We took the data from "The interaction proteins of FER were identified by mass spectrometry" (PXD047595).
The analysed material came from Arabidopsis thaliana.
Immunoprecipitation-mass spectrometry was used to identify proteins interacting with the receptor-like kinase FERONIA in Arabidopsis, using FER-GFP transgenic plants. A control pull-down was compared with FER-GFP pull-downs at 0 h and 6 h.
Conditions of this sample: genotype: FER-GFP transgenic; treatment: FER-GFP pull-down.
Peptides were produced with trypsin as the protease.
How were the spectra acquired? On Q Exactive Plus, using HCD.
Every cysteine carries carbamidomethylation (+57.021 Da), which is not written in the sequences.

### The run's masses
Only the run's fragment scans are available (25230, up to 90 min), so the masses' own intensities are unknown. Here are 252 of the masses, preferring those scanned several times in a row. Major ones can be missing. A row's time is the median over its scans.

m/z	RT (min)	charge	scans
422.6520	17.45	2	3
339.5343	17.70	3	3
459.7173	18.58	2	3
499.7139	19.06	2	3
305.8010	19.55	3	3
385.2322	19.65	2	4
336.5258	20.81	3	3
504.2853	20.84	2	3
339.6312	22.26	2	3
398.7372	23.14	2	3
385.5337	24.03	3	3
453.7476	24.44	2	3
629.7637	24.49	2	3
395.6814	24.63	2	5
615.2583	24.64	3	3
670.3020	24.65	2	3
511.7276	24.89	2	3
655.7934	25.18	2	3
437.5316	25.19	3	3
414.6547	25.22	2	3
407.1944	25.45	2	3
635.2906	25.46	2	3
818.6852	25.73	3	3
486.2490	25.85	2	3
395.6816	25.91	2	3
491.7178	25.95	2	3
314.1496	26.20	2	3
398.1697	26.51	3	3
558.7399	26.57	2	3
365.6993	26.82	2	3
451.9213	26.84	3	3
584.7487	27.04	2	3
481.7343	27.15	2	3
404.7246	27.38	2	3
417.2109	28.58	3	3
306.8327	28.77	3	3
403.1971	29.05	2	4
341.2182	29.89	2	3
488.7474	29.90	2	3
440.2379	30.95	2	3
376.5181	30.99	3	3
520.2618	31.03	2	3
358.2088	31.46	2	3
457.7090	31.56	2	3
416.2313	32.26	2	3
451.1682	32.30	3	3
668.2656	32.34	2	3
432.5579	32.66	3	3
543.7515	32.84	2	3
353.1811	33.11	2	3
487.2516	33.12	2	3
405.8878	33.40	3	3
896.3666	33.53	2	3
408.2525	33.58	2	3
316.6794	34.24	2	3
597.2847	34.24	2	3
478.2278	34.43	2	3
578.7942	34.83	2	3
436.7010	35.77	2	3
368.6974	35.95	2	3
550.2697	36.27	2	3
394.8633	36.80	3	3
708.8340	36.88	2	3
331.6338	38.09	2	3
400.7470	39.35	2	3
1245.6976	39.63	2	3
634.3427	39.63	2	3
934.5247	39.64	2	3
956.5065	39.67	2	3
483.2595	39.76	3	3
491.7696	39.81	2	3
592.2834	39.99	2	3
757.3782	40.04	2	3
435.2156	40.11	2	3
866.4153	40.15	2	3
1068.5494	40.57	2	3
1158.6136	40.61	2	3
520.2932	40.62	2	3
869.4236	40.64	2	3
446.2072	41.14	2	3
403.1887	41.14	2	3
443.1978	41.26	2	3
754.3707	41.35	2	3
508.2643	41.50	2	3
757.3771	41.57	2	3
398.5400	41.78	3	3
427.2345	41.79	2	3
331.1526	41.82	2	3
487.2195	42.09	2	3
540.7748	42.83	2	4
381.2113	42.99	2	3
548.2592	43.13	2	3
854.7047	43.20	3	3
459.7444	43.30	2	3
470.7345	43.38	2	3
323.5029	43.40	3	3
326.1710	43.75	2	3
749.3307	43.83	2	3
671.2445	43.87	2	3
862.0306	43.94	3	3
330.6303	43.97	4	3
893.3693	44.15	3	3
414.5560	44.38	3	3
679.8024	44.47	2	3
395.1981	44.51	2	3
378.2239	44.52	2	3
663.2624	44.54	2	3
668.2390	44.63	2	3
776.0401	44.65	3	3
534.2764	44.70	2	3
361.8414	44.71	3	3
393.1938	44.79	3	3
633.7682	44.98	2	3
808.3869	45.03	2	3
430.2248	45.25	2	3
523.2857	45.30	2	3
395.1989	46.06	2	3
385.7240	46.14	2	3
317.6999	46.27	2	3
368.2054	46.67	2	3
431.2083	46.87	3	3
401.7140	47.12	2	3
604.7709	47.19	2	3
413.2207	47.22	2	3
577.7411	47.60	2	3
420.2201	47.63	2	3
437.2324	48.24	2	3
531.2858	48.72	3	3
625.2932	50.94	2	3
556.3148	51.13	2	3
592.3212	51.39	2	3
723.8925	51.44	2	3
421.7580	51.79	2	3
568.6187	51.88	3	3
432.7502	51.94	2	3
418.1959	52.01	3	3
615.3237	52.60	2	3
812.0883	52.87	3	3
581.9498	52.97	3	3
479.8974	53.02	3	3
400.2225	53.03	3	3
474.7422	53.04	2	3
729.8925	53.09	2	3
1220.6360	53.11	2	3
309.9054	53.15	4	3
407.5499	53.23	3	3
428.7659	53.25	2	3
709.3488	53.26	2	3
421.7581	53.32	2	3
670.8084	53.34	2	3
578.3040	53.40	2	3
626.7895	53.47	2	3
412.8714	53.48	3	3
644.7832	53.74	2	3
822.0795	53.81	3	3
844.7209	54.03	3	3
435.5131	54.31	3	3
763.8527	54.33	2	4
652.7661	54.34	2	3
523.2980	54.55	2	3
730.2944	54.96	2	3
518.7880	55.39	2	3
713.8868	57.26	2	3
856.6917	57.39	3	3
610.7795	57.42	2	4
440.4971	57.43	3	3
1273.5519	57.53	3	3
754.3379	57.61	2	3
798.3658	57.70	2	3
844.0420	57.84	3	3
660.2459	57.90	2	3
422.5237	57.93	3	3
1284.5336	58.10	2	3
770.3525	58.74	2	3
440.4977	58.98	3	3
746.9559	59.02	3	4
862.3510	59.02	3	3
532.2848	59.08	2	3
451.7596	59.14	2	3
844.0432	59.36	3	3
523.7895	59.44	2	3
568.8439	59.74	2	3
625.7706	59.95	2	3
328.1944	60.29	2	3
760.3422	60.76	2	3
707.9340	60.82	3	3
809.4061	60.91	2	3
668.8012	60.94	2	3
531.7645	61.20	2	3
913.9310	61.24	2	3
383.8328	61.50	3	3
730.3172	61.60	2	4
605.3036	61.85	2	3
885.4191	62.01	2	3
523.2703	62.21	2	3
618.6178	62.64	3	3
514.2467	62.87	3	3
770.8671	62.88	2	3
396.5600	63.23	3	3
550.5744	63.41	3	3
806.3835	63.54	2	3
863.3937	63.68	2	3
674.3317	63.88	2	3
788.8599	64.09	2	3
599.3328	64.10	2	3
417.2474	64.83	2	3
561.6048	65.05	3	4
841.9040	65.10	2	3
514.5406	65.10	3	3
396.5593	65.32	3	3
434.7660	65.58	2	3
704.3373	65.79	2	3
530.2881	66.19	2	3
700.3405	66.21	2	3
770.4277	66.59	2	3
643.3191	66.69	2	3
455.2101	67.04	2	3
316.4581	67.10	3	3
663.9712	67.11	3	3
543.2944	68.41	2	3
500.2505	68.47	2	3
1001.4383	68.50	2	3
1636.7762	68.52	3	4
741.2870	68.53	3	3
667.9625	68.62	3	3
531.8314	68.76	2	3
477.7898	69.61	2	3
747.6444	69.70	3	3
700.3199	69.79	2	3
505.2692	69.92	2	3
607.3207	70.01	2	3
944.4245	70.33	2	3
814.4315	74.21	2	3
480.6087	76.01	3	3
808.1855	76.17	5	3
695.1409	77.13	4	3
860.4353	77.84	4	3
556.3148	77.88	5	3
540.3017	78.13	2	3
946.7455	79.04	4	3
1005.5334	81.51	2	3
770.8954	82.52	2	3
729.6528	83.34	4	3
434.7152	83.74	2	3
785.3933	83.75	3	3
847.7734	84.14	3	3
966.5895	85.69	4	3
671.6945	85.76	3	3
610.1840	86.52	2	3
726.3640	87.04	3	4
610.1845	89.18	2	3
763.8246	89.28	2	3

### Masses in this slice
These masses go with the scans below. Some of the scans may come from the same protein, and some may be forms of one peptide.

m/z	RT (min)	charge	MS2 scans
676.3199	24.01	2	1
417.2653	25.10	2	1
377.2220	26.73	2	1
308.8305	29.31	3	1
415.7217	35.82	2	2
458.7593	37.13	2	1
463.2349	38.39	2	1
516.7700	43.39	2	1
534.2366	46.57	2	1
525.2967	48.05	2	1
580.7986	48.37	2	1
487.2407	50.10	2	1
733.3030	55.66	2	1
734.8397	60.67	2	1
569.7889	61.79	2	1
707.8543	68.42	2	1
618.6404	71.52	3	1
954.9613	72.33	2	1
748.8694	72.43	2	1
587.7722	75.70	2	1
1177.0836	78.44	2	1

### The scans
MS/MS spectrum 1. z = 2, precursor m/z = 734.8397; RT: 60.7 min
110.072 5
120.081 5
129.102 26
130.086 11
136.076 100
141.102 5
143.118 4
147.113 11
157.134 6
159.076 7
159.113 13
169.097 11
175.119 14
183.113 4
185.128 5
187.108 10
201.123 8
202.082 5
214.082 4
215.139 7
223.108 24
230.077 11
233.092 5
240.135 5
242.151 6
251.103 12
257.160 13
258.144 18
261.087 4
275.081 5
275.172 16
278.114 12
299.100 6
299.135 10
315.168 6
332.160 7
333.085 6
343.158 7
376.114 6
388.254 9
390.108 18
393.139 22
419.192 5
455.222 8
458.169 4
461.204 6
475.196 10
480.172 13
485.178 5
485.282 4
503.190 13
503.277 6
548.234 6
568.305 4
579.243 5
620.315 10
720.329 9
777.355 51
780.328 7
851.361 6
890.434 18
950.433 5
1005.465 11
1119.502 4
Assigned peaks: y1-18 (129.102), y1-17 (130.086), immonium Y (136.076), y1 (147.113), a2 (159.113), b2-18 (169.097), b2 (187.108), internal ND-28 (202.082), internal SY-28 (223.108), internal ND (230.077), internal SY-18 (233.092), internal IQ (242.151), internal SY (251.103), y2-18 (257.160), y2-17 (258.144), internal GGC (275.081), y2 (275.172), internal YN (278.114), b3-18 (332.160), internal GCD (333.085), internal NDI (343.158), y3 (388.254), internal GGCD (390.108), internal YND (393.139), internal SYND (480.172), y4 (503.277), b5 (579.243), y6 (720.329), y7 (777.355), y8 (890.434), y9 (1005.465), y10 (1119.502)
Rank 1: VSYNDIGGCDIQK, probability 0.99
From: 26S proteasome regulatory subunit 6B homolog (RPT3, Q9SEI4)

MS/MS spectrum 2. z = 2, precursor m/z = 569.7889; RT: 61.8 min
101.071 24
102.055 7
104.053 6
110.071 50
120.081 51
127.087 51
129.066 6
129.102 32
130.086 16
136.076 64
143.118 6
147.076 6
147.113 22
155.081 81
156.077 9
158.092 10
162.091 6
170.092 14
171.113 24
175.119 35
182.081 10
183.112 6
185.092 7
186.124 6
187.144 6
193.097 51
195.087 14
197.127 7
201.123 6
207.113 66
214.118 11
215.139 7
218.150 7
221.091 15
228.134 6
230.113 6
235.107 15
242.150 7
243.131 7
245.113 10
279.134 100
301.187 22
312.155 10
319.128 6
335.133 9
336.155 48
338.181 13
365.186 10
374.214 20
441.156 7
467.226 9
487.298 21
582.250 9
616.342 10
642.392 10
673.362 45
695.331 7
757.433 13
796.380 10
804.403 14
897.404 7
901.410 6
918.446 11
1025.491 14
Assigned peaks: immonium E (102.055), immonium Y (136.076), a2 (143.118), y1-17 (158.092), b2 (171.113), y1 (175.119), b3 (242.150), y2 (338.181), y3 (467.226), y4 (582.250), y5 (695.331), y6 (796.380), y9 (1025.491)
Rank 1: IGATTLDEYR, probability 0.50; else IGATTIDEYR, probability 0.50
From: Chaperone protein ClpC1, chloroplastic (CLPC1, Q9FI56) (or a close relative)

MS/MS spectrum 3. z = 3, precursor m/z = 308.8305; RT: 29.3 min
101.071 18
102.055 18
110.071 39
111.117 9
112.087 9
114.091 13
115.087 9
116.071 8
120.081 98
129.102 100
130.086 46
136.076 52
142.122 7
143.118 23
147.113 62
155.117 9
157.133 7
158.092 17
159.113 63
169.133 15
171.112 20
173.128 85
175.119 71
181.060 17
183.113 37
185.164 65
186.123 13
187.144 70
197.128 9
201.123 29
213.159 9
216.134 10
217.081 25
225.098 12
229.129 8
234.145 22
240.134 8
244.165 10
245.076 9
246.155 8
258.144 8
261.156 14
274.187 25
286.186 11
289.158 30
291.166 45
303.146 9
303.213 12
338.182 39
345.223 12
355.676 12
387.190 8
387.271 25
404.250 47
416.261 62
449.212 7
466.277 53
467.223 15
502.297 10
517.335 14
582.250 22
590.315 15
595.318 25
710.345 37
Assigned peaks: immonium E (102.055), immonium R-17 (112.087), y1-18 (129.102), y1-17 (130.086), immonium Y (136.076), y1 (147.113), a2 (187.144), b2-18 (197.128), y2-17 (286.186), y4-18^2+ (289.158), y2 (303.213), y5^2+ (355.676), internal EYR (449.212), y3 (466.277), y4 (595.318), y5 (710.345)
Rank 1: TLDEYRK, probability 0.50; else TIDEYRK, probability 0.50
From: Chaperone protein ClpC1, chloroplastic (CLPC1, Q9FI56) (or a close relative)

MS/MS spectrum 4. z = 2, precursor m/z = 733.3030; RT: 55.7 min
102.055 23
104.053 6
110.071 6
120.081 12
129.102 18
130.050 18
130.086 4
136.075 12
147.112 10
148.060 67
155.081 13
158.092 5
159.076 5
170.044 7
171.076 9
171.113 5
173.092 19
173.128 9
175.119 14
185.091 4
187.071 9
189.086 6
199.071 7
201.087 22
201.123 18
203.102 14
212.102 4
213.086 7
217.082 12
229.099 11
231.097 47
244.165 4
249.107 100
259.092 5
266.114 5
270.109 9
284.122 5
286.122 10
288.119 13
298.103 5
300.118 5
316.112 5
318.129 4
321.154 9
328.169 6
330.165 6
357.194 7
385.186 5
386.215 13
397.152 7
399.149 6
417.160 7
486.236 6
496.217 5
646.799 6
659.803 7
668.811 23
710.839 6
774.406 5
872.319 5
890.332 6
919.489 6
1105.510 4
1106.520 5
Assigned peaks: immonium E (102.055), immonium M (104.053), y1-18 (130.050), y1 (148.060), internal GP (155.081), internal TG (159.076), a2 (173.092), internal VT-28 (173.128), internal GE (187.071), internal ES-28 (189.086), internal ES-18 (199.071), b2 (201.087), internal VT (201.123), internal ES (217.082), internal PM (229.099), y2-18 (231.097), y2 (249.107), internal EE (259.092), internal EGP-18 (266.114), b3-18 (270.109), internal EGP (284.122), internal GPM (286.122), b3 (288.119), internal GEE-18 (298.103), internal SET-18 (300.118), internal GEE (316.112), internal SET (318.129), internal PMV (328.169), y3-18 (330.165), internal GPMV (385.186), b4-18 (399.149), b4 (417.160), b9-18 (872.319), b9 (890.332)
Rank 1: AESETGEEGPMVTE, probability 0.90
From: Chaperone protein ClpC1, chloroplastic (CLPC1, Q9FI56)

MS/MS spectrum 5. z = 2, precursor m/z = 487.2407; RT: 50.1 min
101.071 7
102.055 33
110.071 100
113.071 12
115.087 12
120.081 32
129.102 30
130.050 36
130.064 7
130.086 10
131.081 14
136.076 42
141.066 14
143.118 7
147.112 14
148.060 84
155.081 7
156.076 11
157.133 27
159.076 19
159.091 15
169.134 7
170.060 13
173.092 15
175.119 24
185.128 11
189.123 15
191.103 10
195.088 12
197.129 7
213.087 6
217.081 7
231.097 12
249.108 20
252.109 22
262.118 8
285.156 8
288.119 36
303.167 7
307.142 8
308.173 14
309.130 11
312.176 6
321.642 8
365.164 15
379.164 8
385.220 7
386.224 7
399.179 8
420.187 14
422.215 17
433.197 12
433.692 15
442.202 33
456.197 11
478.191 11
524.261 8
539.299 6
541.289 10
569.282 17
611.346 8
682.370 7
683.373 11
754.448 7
Assigned peaks: immonium E (102.055), immonium H (110.071), immonium F (120.081), y1-18 (130.050), a2 (143.118), y1 (148.060), y2-18 (231.097), y2 (249.108), y3-18 (288.119), b3 (308.173), internal GHN (309.130), internal HNF (399.179), b4 (422.215), internal GHNF (456.197), a5 (541.289), b5 (569.282)
Rank 1: LGHNFVGTE, probability 0.99
From: Chaperone protein ClpC1, chloroplastic (CLPC1, Q9FI56) (or a close relative)

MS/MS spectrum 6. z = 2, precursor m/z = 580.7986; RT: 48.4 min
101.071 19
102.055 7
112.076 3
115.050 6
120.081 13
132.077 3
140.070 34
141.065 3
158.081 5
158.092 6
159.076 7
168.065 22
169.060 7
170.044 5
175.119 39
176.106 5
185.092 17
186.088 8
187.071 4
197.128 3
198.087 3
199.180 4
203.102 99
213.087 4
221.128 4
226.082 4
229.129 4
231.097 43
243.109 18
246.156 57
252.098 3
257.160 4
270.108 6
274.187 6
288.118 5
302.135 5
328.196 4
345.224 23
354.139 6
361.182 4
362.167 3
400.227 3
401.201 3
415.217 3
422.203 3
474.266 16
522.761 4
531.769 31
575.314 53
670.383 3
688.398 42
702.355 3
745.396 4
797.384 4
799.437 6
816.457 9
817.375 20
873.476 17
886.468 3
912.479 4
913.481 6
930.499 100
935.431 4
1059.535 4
Assigned peaks: immonium Q (101.071), immonium E (102.055), internal GG (115.050), y1-17 (158.092), internal EG-28 (159.076), internal EG-18 (169.060), y1 (175.119), internal GQ (186.088), internal EG (187.071), a2 (203.102), b2-18 (213.087), b2 (231.097), internal GGQ (243.109), y2-17 (257.160), b3-18 (270.108), y2 (274.187), b3 (288.118), internal TEA (302.135), y3-17 (328.196), y3 (345.224), internal TEAV (401.201), internal LTEA (415.217), y4 (474.266), y5 (575.314), y6-18 (670.383), y6 (688.398), y7 (816.457), y8 (873.476), y9-18 (912.479), y9 (930.499), y10 (1059.535)
Rank 1: TEGGQLTEAVR, probability 0.99
From: Chaperone protein ClpC1, chloroplastic (CLPC1, Q9FI56) (or a close relative)

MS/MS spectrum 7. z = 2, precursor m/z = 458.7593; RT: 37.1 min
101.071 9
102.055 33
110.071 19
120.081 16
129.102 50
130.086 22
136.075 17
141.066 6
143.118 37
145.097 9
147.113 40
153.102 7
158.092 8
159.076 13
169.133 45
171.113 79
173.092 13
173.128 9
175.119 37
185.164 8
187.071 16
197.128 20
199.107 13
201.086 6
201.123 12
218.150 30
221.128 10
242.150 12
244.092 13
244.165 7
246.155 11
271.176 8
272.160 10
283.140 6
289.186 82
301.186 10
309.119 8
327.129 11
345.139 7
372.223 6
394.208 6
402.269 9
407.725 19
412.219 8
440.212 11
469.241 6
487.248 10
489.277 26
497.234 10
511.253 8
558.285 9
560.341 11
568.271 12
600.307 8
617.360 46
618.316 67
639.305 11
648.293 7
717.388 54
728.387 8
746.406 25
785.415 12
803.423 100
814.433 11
Assigned peaks: immonium E (102.055), y1-18 (129.102), y1-17 (130.086), internal GT-18 (141.066), a2 (143.118), y1 (147.113), b2-18 (153.102), internal GT (159.076), b2 (171.113), internal GE (187.071), y2-17 (201.123), y2 (218.150), internal GIA (242.150), internal GEG (244.092), y3-18 (271.176), a3 (272.160), y3 (289.186), internal GEGT (345.139), y4 (402.269), b5-18 (440.212), b6-18 (497.234), y6 (560.341), y7 (617.360), y8-18 (728.387), y8 (746.406), y9-18 (785.415), y9 (803.423)
Rank 1: IGEGTGIAAK, probability 0.99
From: Chaperone protein ClpC1, chloroplastic (CLPC1, Q9FI56) (or a close relative)

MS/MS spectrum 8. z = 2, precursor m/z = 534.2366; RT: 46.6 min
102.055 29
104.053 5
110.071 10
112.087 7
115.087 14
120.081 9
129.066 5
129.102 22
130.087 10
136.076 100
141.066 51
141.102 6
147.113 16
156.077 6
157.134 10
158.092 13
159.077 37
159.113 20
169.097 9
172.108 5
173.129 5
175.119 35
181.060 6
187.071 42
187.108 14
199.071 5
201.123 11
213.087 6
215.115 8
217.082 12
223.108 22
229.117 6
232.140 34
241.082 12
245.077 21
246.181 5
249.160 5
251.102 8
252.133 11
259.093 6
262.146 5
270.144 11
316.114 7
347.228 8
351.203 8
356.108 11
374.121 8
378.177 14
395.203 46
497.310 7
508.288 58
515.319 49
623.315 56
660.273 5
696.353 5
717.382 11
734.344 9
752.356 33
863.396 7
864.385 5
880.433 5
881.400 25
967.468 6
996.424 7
Assigned peaks: immonium E (102.055), immonium R-17 (112.087), immonium Y (136.076), y1-17 (158.092), a2 (159.077), y1 (175.119), b2 (187.071), internal DL-28 (201.123), y2-17 (215.115), internal DE-28 (217.082), internal DL (229.117), y2 (232.140), internal EE-18 (241.082), internal DE (245.077), internal EE (259.093), b3 (316.114), internal DEE-18 (356.108), internal DEE (374.121), y3-17 (378.177), y3 (395.203), y4 (508.288), y5 (623.315), y6-18 (734.344), y6 (752.356), y7-18 (863.396), y7 (881.400), y8 (996.424)
Rank 1: ADEEDLYGR, probability 0.99
From: 26S proteasome regulatory subunit 6B homolog (RPT3, Q9SEI4)

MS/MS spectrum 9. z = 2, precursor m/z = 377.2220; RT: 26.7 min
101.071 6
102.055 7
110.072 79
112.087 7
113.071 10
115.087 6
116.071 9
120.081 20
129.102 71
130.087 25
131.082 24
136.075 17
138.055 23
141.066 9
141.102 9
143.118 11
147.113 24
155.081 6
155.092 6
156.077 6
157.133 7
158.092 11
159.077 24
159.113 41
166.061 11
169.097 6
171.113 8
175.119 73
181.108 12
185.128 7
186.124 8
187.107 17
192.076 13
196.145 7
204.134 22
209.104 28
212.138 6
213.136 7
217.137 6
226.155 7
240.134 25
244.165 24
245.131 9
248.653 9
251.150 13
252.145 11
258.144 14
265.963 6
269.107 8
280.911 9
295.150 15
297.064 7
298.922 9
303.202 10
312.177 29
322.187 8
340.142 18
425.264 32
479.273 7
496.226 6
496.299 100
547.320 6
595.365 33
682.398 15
Assigned peaks: immonium H (110.072), immonium R-17 (112.087), a2 (131.082), b2-18 (141.066), internal VA-28 (143.118), internal AL-28 (157.133), y1-17 (158.092), b2 (159.077), internal SV-28 (159.113), internal SV-18 (169.097), internal VA (171.113), y1 (175.119), internal AL (185.128), internal SV (187.107), b3-18 (240.134), y4^2+ (248.653), internal LH (251.150), b3 (258.144), y2-17 (295.150), y2 (312.177), internal ALH (322.187), y3 (425.264), y4-17 (479.273), y4 (496.299), y5 (595.365), y6 (682.398)
Rank 1: ASVALHR, probability 0.99
From: 26S proteasome regulatory subunit 6B homolog (RPT3, Q9SEI4)

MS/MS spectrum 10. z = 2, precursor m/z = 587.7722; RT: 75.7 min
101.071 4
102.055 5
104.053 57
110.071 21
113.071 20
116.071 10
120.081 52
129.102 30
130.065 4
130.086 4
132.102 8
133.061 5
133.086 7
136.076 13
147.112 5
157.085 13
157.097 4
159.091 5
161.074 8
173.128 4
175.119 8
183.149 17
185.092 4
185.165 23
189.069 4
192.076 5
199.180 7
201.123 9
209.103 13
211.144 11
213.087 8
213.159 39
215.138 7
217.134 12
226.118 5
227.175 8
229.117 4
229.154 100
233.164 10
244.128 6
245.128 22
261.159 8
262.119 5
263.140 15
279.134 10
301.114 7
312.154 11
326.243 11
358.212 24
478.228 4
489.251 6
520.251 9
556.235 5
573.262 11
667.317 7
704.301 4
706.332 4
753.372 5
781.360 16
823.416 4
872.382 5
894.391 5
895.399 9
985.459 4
Assigned peaks: immonium M (104.053), immonium H (110.071), immonium F (120.081), y1 (132.102), b2 (209.103), y2 (263.140), internal PDV (312.154), b5 (520.251), internal PDVFN (573.262), b6 (667.317), internal PDVFNM (704.301), b7 (781.360), b8-18 (894.391)
Rank 1: AHPDVFNMML, probability 0.90
From: Chaperone protein ClpC1, chloroplastic (CLPC1, Q9FI56) (or a close relative)

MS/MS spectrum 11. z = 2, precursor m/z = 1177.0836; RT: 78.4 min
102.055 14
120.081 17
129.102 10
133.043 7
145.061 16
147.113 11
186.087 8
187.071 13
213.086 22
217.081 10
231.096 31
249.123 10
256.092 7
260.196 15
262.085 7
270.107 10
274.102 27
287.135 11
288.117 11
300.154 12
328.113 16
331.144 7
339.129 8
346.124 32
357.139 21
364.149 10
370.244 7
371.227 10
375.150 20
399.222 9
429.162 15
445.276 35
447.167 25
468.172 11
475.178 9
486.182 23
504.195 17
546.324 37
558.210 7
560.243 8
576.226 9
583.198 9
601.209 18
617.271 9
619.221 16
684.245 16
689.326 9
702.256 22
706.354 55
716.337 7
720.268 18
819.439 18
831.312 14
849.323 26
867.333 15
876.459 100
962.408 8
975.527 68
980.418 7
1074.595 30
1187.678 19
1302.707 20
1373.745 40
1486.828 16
Assigned peaks: y1-18 (102.055), immonium F (120.081), b2 (145.061), b3-18 (256.092), internal GET-18 (270.107), b3 (274.102), internal TGQ (287.135), internal GET (288.117), internal IAD (300.154), internal TED-18 (328.113), internal TED (346.124), b4-18 (357.139), internal DTF (364.149), internal QIK (370.244), b4 (375.150), internal DLAV (399.222), internal TEDT (447.167), b5-18 (486.182), b5 (504.195), y5 (546.324), b6-18 (601.209), b6 (619.221), b7-18 (702.256), b7 (720.268), b8-18 (849.323), b8 (867.333), b9-18 (962.408), b9 (980.418), y11 (1074.595), y12 (1187.678), y13 (1302.707), y14 (1373.745), y15 (1486.828)
Rank 1: SGETEDTFIADLAVGLSTGQIKT, probability 0.90
From: Bifunctional enolase 2/transcriptional activator (ENO2, P25696)

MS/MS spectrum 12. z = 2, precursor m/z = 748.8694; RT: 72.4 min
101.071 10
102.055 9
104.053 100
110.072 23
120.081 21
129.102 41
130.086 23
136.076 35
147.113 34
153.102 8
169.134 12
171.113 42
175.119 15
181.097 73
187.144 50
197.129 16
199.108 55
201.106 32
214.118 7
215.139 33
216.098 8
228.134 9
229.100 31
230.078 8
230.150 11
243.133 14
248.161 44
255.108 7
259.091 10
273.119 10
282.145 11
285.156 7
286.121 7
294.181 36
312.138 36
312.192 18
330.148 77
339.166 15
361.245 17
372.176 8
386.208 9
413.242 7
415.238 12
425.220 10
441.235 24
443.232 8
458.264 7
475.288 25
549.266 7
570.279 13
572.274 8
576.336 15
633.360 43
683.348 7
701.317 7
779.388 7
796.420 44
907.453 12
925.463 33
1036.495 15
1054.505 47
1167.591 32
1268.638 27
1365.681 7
Assigned peaks: immonium E (102.055), immonium M (104.053), y1-18 (129.102), y1-17 (130.086), immonium Y (136.076), y1 (147.113), internal PT-28 (171.113), internal PT-18 (181.097), internal TL-28 (187.144), internal TL-18 (197.129), internal PT (199.108), a2 (201.106), internal TL (215.139), internal TN (216.098), internal NL (228.134), b2 (229.100), y2-18 (230.150), internal LE (243.133), y2 (248.161), internal GTN-18 (255.108), internal EE (259.091), internal GTN (273.119), internal PTL-18 (294.181), b3-18 (312.138), internal PTL (312.192), b3 (330.148), y3 (361.245), internal LEE (372.176), a4 (415.238), b4-18 (425.220), internal PTLE (441.235), b4 (443.232), y4-17 (458.264), y4 (475.288), internal PTLEE (570.279), b5 (572.274), y5 (576.336), y6 (633.360), y12^2+ (683.348), b6 (701.317), y7-17 (779.388), y7 (796.420), y8-18 (907.453), y8 (925.463), y9-18 (1036.495), y9 (1054.505), y10 (1167.591), y11 (1268.638), y12 (1365.681)
Rank 1: MPTLEEYGTNLTK, probability 0.99
From: Chaperone protein ClpC1, chloroplastic (CLPC1, Q9FI56) (or a close relative)

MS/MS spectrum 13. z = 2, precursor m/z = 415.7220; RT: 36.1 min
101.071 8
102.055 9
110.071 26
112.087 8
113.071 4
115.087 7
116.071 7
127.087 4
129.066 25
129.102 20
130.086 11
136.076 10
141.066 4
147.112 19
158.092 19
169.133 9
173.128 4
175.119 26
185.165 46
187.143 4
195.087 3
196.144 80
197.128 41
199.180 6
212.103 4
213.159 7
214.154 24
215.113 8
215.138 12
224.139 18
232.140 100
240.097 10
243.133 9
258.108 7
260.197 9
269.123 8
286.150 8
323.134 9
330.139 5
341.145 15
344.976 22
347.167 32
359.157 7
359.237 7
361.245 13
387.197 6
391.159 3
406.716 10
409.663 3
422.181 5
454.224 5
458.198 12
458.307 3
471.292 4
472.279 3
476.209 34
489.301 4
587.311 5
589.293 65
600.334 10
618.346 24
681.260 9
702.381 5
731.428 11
Assigned peaks: a1 (101.071), immonium E (102.055), immonium R-17 (112.087), y1-17 (158.092), y1 (175.119), a2 (214.154), y2-17 (215.113), b2-18 (224.139), y2 (232.140), y3-17 (330.139), y3 (347.167), precursor-18^2+ (406.716), y4-18 (458.198), y4 (476.209), y5 (589.293), y6 (702.381)
Rank 1: QILEDGR, probability 0.99
From: Chaperone protein ClpC1, chloroplastic (CLPC1, Q9FI56) (or a close relative)

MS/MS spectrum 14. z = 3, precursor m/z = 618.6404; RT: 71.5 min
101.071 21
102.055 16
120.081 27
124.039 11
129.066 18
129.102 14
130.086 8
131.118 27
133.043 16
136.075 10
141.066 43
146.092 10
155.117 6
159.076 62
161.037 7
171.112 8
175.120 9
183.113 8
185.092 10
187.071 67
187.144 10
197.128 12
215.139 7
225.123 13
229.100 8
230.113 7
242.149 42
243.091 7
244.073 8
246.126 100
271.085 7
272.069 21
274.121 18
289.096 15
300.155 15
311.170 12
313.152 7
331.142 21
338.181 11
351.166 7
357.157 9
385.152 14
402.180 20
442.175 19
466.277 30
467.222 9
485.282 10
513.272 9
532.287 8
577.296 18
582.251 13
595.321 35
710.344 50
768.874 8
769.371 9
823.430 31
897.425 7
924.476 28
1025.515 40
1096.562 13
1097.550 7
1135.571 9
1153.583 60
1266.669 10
Assigned peaks: immonium Q (101.071), immonium E (102.055), internal GA (129.066), y1-18 (129.102), y1-17 (130.086), immonium C(cam) (133.043), immonium Y (136.075), a2 (159.076), internal IG (171.112), b2 (187.071), internal TL-28 (187.144), internal TL-18 (197.128), internal TL (215.139), internal GAT (230.113), internal LQ (242.149), internal CI-28 (246.126), internal CI (274.121), internal QC (289.096), b3 (300.155), internal CIG (331.142), internal LQC (402.180), y3 (466.277), y10^2+ (577.296), y4 (595.321), y5 (710.344), y13-18^2+ (768.874), y13-17^2+ (769.371), y6 (823.430), y7 (924.476), y8 (1025.515), y9 (1096.562), y10-18 (1135.571), y10 (1153.583), y11 (1266.669)
Rank 1: GELQCIGATTLDEYRK, probability 0.50; else GELQCIGATTIDEYRK, probability 0.50
From: Chaperone protein ClpC1, chloroplastic (CLPC1, Q9FI56) (or a close relative)

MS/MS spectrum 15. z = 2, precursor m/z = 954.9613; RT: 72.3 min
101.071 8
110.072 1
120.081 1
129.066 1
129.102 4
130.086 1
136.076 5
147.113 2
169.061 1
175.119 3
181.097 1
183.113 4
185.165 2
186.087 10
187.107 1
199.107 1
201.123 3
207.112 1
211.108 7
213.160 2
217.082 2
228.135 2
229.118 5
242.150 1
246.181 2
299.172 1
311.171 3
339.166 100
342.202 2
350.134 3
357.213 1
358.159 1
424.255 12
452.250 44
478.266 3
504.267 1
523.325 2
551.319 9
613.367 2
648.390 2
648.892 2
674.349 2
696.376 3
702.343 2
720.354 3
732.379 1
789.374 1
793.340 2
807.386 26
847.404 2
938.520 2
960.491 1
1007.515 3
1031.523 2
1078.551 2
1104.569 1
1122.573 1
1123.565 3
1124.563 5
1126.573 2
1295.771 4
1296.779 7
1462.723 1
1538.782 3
Assigned peaks: y1-18 (129.102), y1-17 (130.086), immonium Y (136.076), y1 (147.113), b2-17 (169.061), b2 (186.087), y2 (246.181), b3 (299.172), y3-18 (357.213), y4 (504.267), y6 (732.379), y7 (847.404), y8 (960.491), y9 (1031.523)
Rank 1: ANISTNNYALDEVEEVK, probability 0.90
From: Photosystem I reaction center subunit IV B, chloroplastic (PSAE2, Q9S714)

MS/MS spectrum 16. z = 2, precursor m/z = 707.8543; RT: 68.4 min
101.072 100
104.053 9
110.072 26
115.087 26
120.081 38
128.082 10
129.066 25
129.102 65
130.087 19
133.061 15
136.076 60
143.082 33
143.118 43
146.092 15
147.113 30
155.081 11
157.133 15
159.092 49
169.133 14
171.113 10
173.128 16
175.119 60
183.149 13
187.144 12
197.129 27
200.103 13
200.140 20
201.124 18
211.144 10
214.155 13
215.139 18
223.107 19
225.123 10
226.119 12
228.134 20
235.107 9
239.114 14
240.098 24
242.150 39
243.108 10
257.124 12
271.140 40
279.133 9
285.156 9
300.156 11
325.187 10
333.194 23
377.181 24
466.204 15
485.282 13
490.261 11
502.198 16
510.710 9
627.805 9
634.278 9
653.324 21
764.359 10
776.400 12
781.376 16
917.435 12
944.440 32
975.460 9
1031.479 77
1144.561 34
Assigned peaks: immonium Q (101.072), a2 (115.087), immonium Y (136.076), b2 (143.082), y1 (175.119), b3 (271.140), y3 (377.181), y4 (490.261), y10-18^2+ (627.805), y5 (653.324), y6-17 (764.359), y6 (781.376), y7 (944.440), y8 (1031.479), y9 (1144.561)
Rank 1: AAQLSYQYISDR, probability 0.99
From: Chaperone protein ClpC1, chloroplastic (CLPC1, Q9FI56)

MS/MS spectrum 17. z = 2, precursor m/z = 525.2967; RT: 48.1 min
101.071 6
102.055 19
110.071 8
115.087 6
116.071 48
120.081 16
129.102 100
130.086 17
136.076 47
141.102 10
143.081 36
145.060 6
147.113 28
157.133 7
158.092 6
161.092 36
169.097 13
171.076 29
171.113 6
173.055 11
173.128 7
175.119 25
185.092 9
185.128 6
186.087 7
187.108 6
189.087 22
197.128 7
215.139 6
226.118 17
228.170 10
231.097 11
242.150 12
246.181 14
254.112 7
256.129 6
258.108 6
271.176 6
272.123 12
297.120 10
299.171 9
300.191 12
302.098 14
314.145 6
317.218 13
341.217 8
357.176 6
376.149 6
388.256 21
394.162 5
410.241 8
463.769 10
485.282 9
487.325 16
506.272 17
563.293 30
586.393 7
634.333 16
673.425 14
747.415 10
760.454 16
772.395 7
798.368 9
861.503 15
Assigned peaks: y1-18 (129.102), y1-17 (130.086), y1 (147.113), a2 (161.092), b2-18 (171.076), b2 (189.087), y2-18 (228.170), internal VAA (242.150), y2 (246.181), b3-18 (272.123), y3-17 (300.191), y3 (317.218), internal VVAA (341.217), y4 (388.256), y5 (487.325), y6 (586.393), y7 (673.425), y8 (760.454), y9 (861.503)
Rank 1: STTSSVVAAVK, probability 0.99
From: Mitochondrial carnitine/acylcarnitine carrier-like protein (BOU, Q93XM7)

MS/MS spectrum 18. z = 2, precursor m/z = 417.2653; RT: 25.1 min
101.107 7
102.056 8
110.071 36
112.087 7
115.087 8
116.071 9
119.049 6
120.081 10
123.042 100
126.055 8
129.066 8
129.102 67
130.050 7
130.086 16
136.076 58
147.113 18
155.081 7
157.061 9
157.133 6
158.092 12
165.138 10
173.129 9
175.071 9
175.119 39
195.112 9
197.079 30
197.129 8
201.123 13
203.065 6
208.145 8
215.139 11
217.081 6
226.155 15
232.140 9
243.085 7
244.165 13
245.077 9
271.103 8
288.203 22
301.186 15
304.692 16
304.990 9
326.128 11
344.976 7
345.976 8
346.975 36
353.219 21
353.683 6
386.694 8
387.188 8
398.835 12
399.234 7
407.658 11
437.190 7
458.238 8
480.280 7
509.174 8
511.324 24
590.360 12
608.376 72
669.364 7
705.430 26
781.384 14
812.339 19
Assigned peaks: a1 (101.107), y1-18 (129.102), y1-17 (130.086), y1 (147.113), b2-18 (208.145), b2 (226.155), y2 (244.165), y3 (301.186), y6^2+ (304.692), y7^2+ (353.219), y5 (511.324), b6 (590.360), y6 (608.376), y7 (705.430)
Rank 1: KPPPIGPK, probability 0.99
From: Photosystem I reaction center subunit IV B, chloroplastic (PSAE2, Q9S714) (or a close relative)

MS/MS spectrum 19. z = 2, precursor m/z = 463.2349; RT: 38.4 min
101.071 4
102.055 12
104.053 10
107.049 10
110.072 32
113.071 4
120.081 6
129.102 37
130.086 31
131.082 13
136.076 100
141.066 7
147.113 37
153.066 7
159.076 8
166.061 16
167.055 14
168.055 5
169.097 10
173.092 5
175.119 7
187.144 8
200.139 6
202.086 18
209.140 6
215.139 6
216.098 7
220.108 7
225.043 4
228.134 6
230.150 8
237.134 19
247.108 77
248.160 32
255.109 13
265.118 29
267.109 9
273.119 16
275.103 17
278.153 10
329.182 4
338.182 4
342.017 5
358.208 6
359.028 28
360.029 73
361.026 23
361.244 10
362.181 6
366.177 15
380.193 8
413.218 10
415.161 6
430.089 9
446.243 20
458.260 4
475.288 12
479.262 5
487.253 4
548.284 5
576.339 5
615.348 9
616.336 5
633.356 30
Compared with scan 12, the neutral mass is about 571.27 Da lighter. The peaks in common include that scan's y1, y2, y3, y4, y5 and y6.
Assigned peaks: a1 (102.055), y1-18 (129.102), y1-17 (130.086), immonium Y (136.076), y1 (147.113), y2-18 (230.150), y2 (248.160), internal GTN-18 (255.109), a2 (265.118), internal GTN (273.119), b2-18 (275.103), internal TNL (329.182), y3 (361.244), y4-17 (458.260), y4 (475.288), y5 (576.339), y6-18 (615.348), y6-17 (616.336), y6 (633.356)
Rank 1: EYGTNLTK, probability 0.99
From: Chaperone protein ClpC1, chloroplastic (CLPC1, Q9FI56) (or a close relative)

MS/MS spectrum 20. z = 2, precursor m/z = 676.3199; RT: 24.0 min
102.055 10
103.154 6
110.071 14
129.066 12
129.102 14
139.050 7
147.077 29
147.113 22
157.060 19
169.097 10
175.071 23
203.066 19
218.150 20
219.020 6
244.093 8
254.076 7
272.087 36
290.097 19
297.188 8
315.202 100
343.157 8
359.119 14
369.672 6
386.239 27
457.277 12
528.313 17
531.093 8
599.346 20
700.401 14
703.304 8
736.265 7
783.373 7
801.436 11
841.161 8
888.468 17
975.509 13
Assigned peaks: y1-18 (129.102), a2 (147.077), y1 (147.113), b2-18 (157.060), internal AP (169.097), b2 (175.071), internal SD (203.066), y2 (218.150), b3-18 (272.087), b3 (290.097), y3 (315.202), b4-18 (359.119), y4 (386.239), y5 (457.277), y6 (528.313), y7 (599.346), y8 (700.401), y11 (975.509)
Rank 1: SSDSSSTTAAAAPAK, probability 0.99
From: Photosystem I reaction center subunit IV B, chloroplastic (PSAE2, Q9S714)

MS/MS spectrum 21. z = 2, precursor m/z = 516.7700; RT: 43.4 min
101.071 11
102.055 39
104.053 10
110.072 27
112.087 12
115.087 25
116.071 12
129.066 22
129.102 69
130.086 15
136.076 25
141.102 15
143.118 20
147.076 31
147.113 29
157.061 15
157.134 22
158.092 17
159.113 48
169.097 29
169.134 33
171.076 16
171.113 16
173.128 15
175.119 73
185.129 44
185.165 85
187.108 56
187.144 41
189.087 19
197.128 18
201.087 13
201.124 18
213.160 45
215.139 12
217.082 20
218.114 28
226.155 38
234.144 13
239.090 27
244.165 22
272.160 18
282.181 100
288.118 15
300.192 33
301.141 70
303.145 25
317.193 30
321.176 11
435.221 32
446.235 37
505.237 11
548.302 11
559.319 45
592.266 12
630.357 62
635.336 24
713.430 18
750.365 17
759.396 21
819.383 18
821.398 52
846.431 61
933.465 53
Assigned peaks: immonium E (102.055), immonium R-17 (112.087), y1-17 (158.092), a2 (159.113), b2-18 (169.097), y1 (175.119), b2 (187.108), internal SEA (288.118), y3 (317.193), y4 (446.235), y5 (559.319), y6 (630.357), y7 (759.396), y8 (846.431), y9 (933.465)
Rank 1: VSSEALEAAR, probability 0.99
From: Large ribosomal subunit protein uL16z (RPL10A, Q93VT9) (or a close relative)

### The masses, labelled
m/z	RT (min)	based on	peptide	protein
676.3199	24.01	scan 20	SSDSSSTTAAAAPAK	PSAE2
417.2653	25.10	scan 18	KPPPIGPK	PSAE2 (or a close relative)
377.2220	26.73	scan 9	ASVALHR	RPT3
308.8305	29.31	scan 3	TLDEYRK (I or L uncertain)	CLPC1 (or a close relative)
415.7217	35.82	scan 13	QILEDGR	CLPC1 (or a close relative)
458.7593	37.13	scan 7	IGEGTGIAAK	CLPC1 (or a close relative)
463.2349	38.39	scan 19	EYGTNLTK	CLPC1 (or a close relative)
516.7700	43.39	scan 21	VSSEALEAAR	RPL10A (or a close relative)
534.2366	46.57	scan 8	ADEEDLYGR	RPT3
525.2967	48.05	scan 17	STTSSVVAAVK	BOU
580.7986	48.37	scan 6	TEGGQLTEAVR	CLPC1 (or a close relative)
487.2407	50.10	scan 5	LGHNFVGTE	CLPC1 (or a close relative)
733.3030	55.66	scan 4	AESETGEEGPMVTE	CLPC1
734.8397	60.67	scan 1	VSYNDIGGCDIQK	RPT3
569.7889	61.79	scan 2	IGATTLDEYR (I or L uncertain)	CLPC1 (or a close relative)
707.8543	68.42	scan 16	AAQLSYQYISDR	CLPC1
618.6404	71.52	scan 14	GELQCIGATTLDEYRK (I or L uncertain)	CLPC1 (or a close relative)
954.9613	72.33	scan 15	ANISTNNYALDEVEEVK	PSAE2
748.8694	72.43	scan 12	MPTLEEYGTNLTK	CLPC1 (or a close relative)
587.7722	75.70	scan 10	AHPDVFNMML	CLPC1 (or a close relative)
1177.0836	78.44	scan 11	SGETEDTFIADLAVGLSTGQIKT	ENO2

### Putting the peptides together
- Scans 1, 8 and 9: 3 peptides of 26S proteasome regulatory subunit 6B homolog (RPT3, Q9SEI4). These scans cover residues 25-33, 118-124 and 152-164 of its 408 residues.
- Scans 2, 3, 4, 5, 6, 7, 10, 12, 13, 14, 16 and 19: 12 peptides of Chaperone protein ClpC1, chloroplastic (CLPC1, Q9FI56). These scans cover residues 116-124, 131-140, 254-266, 401-416, 468-479, 560-573, 697-707 and 722-738 of its 929 residues. 10 of the peptides could also come from a close relative.
- Scans 15, 18 and 20: 3 peptides of Photosystem I reaction center subunit IV B, chloroplastic (PSAE2, Q9S714). These scans cover residues 57-71, 78-85 and 129-145 of its 145 residues. 1 of the peptides could also come from a close relative.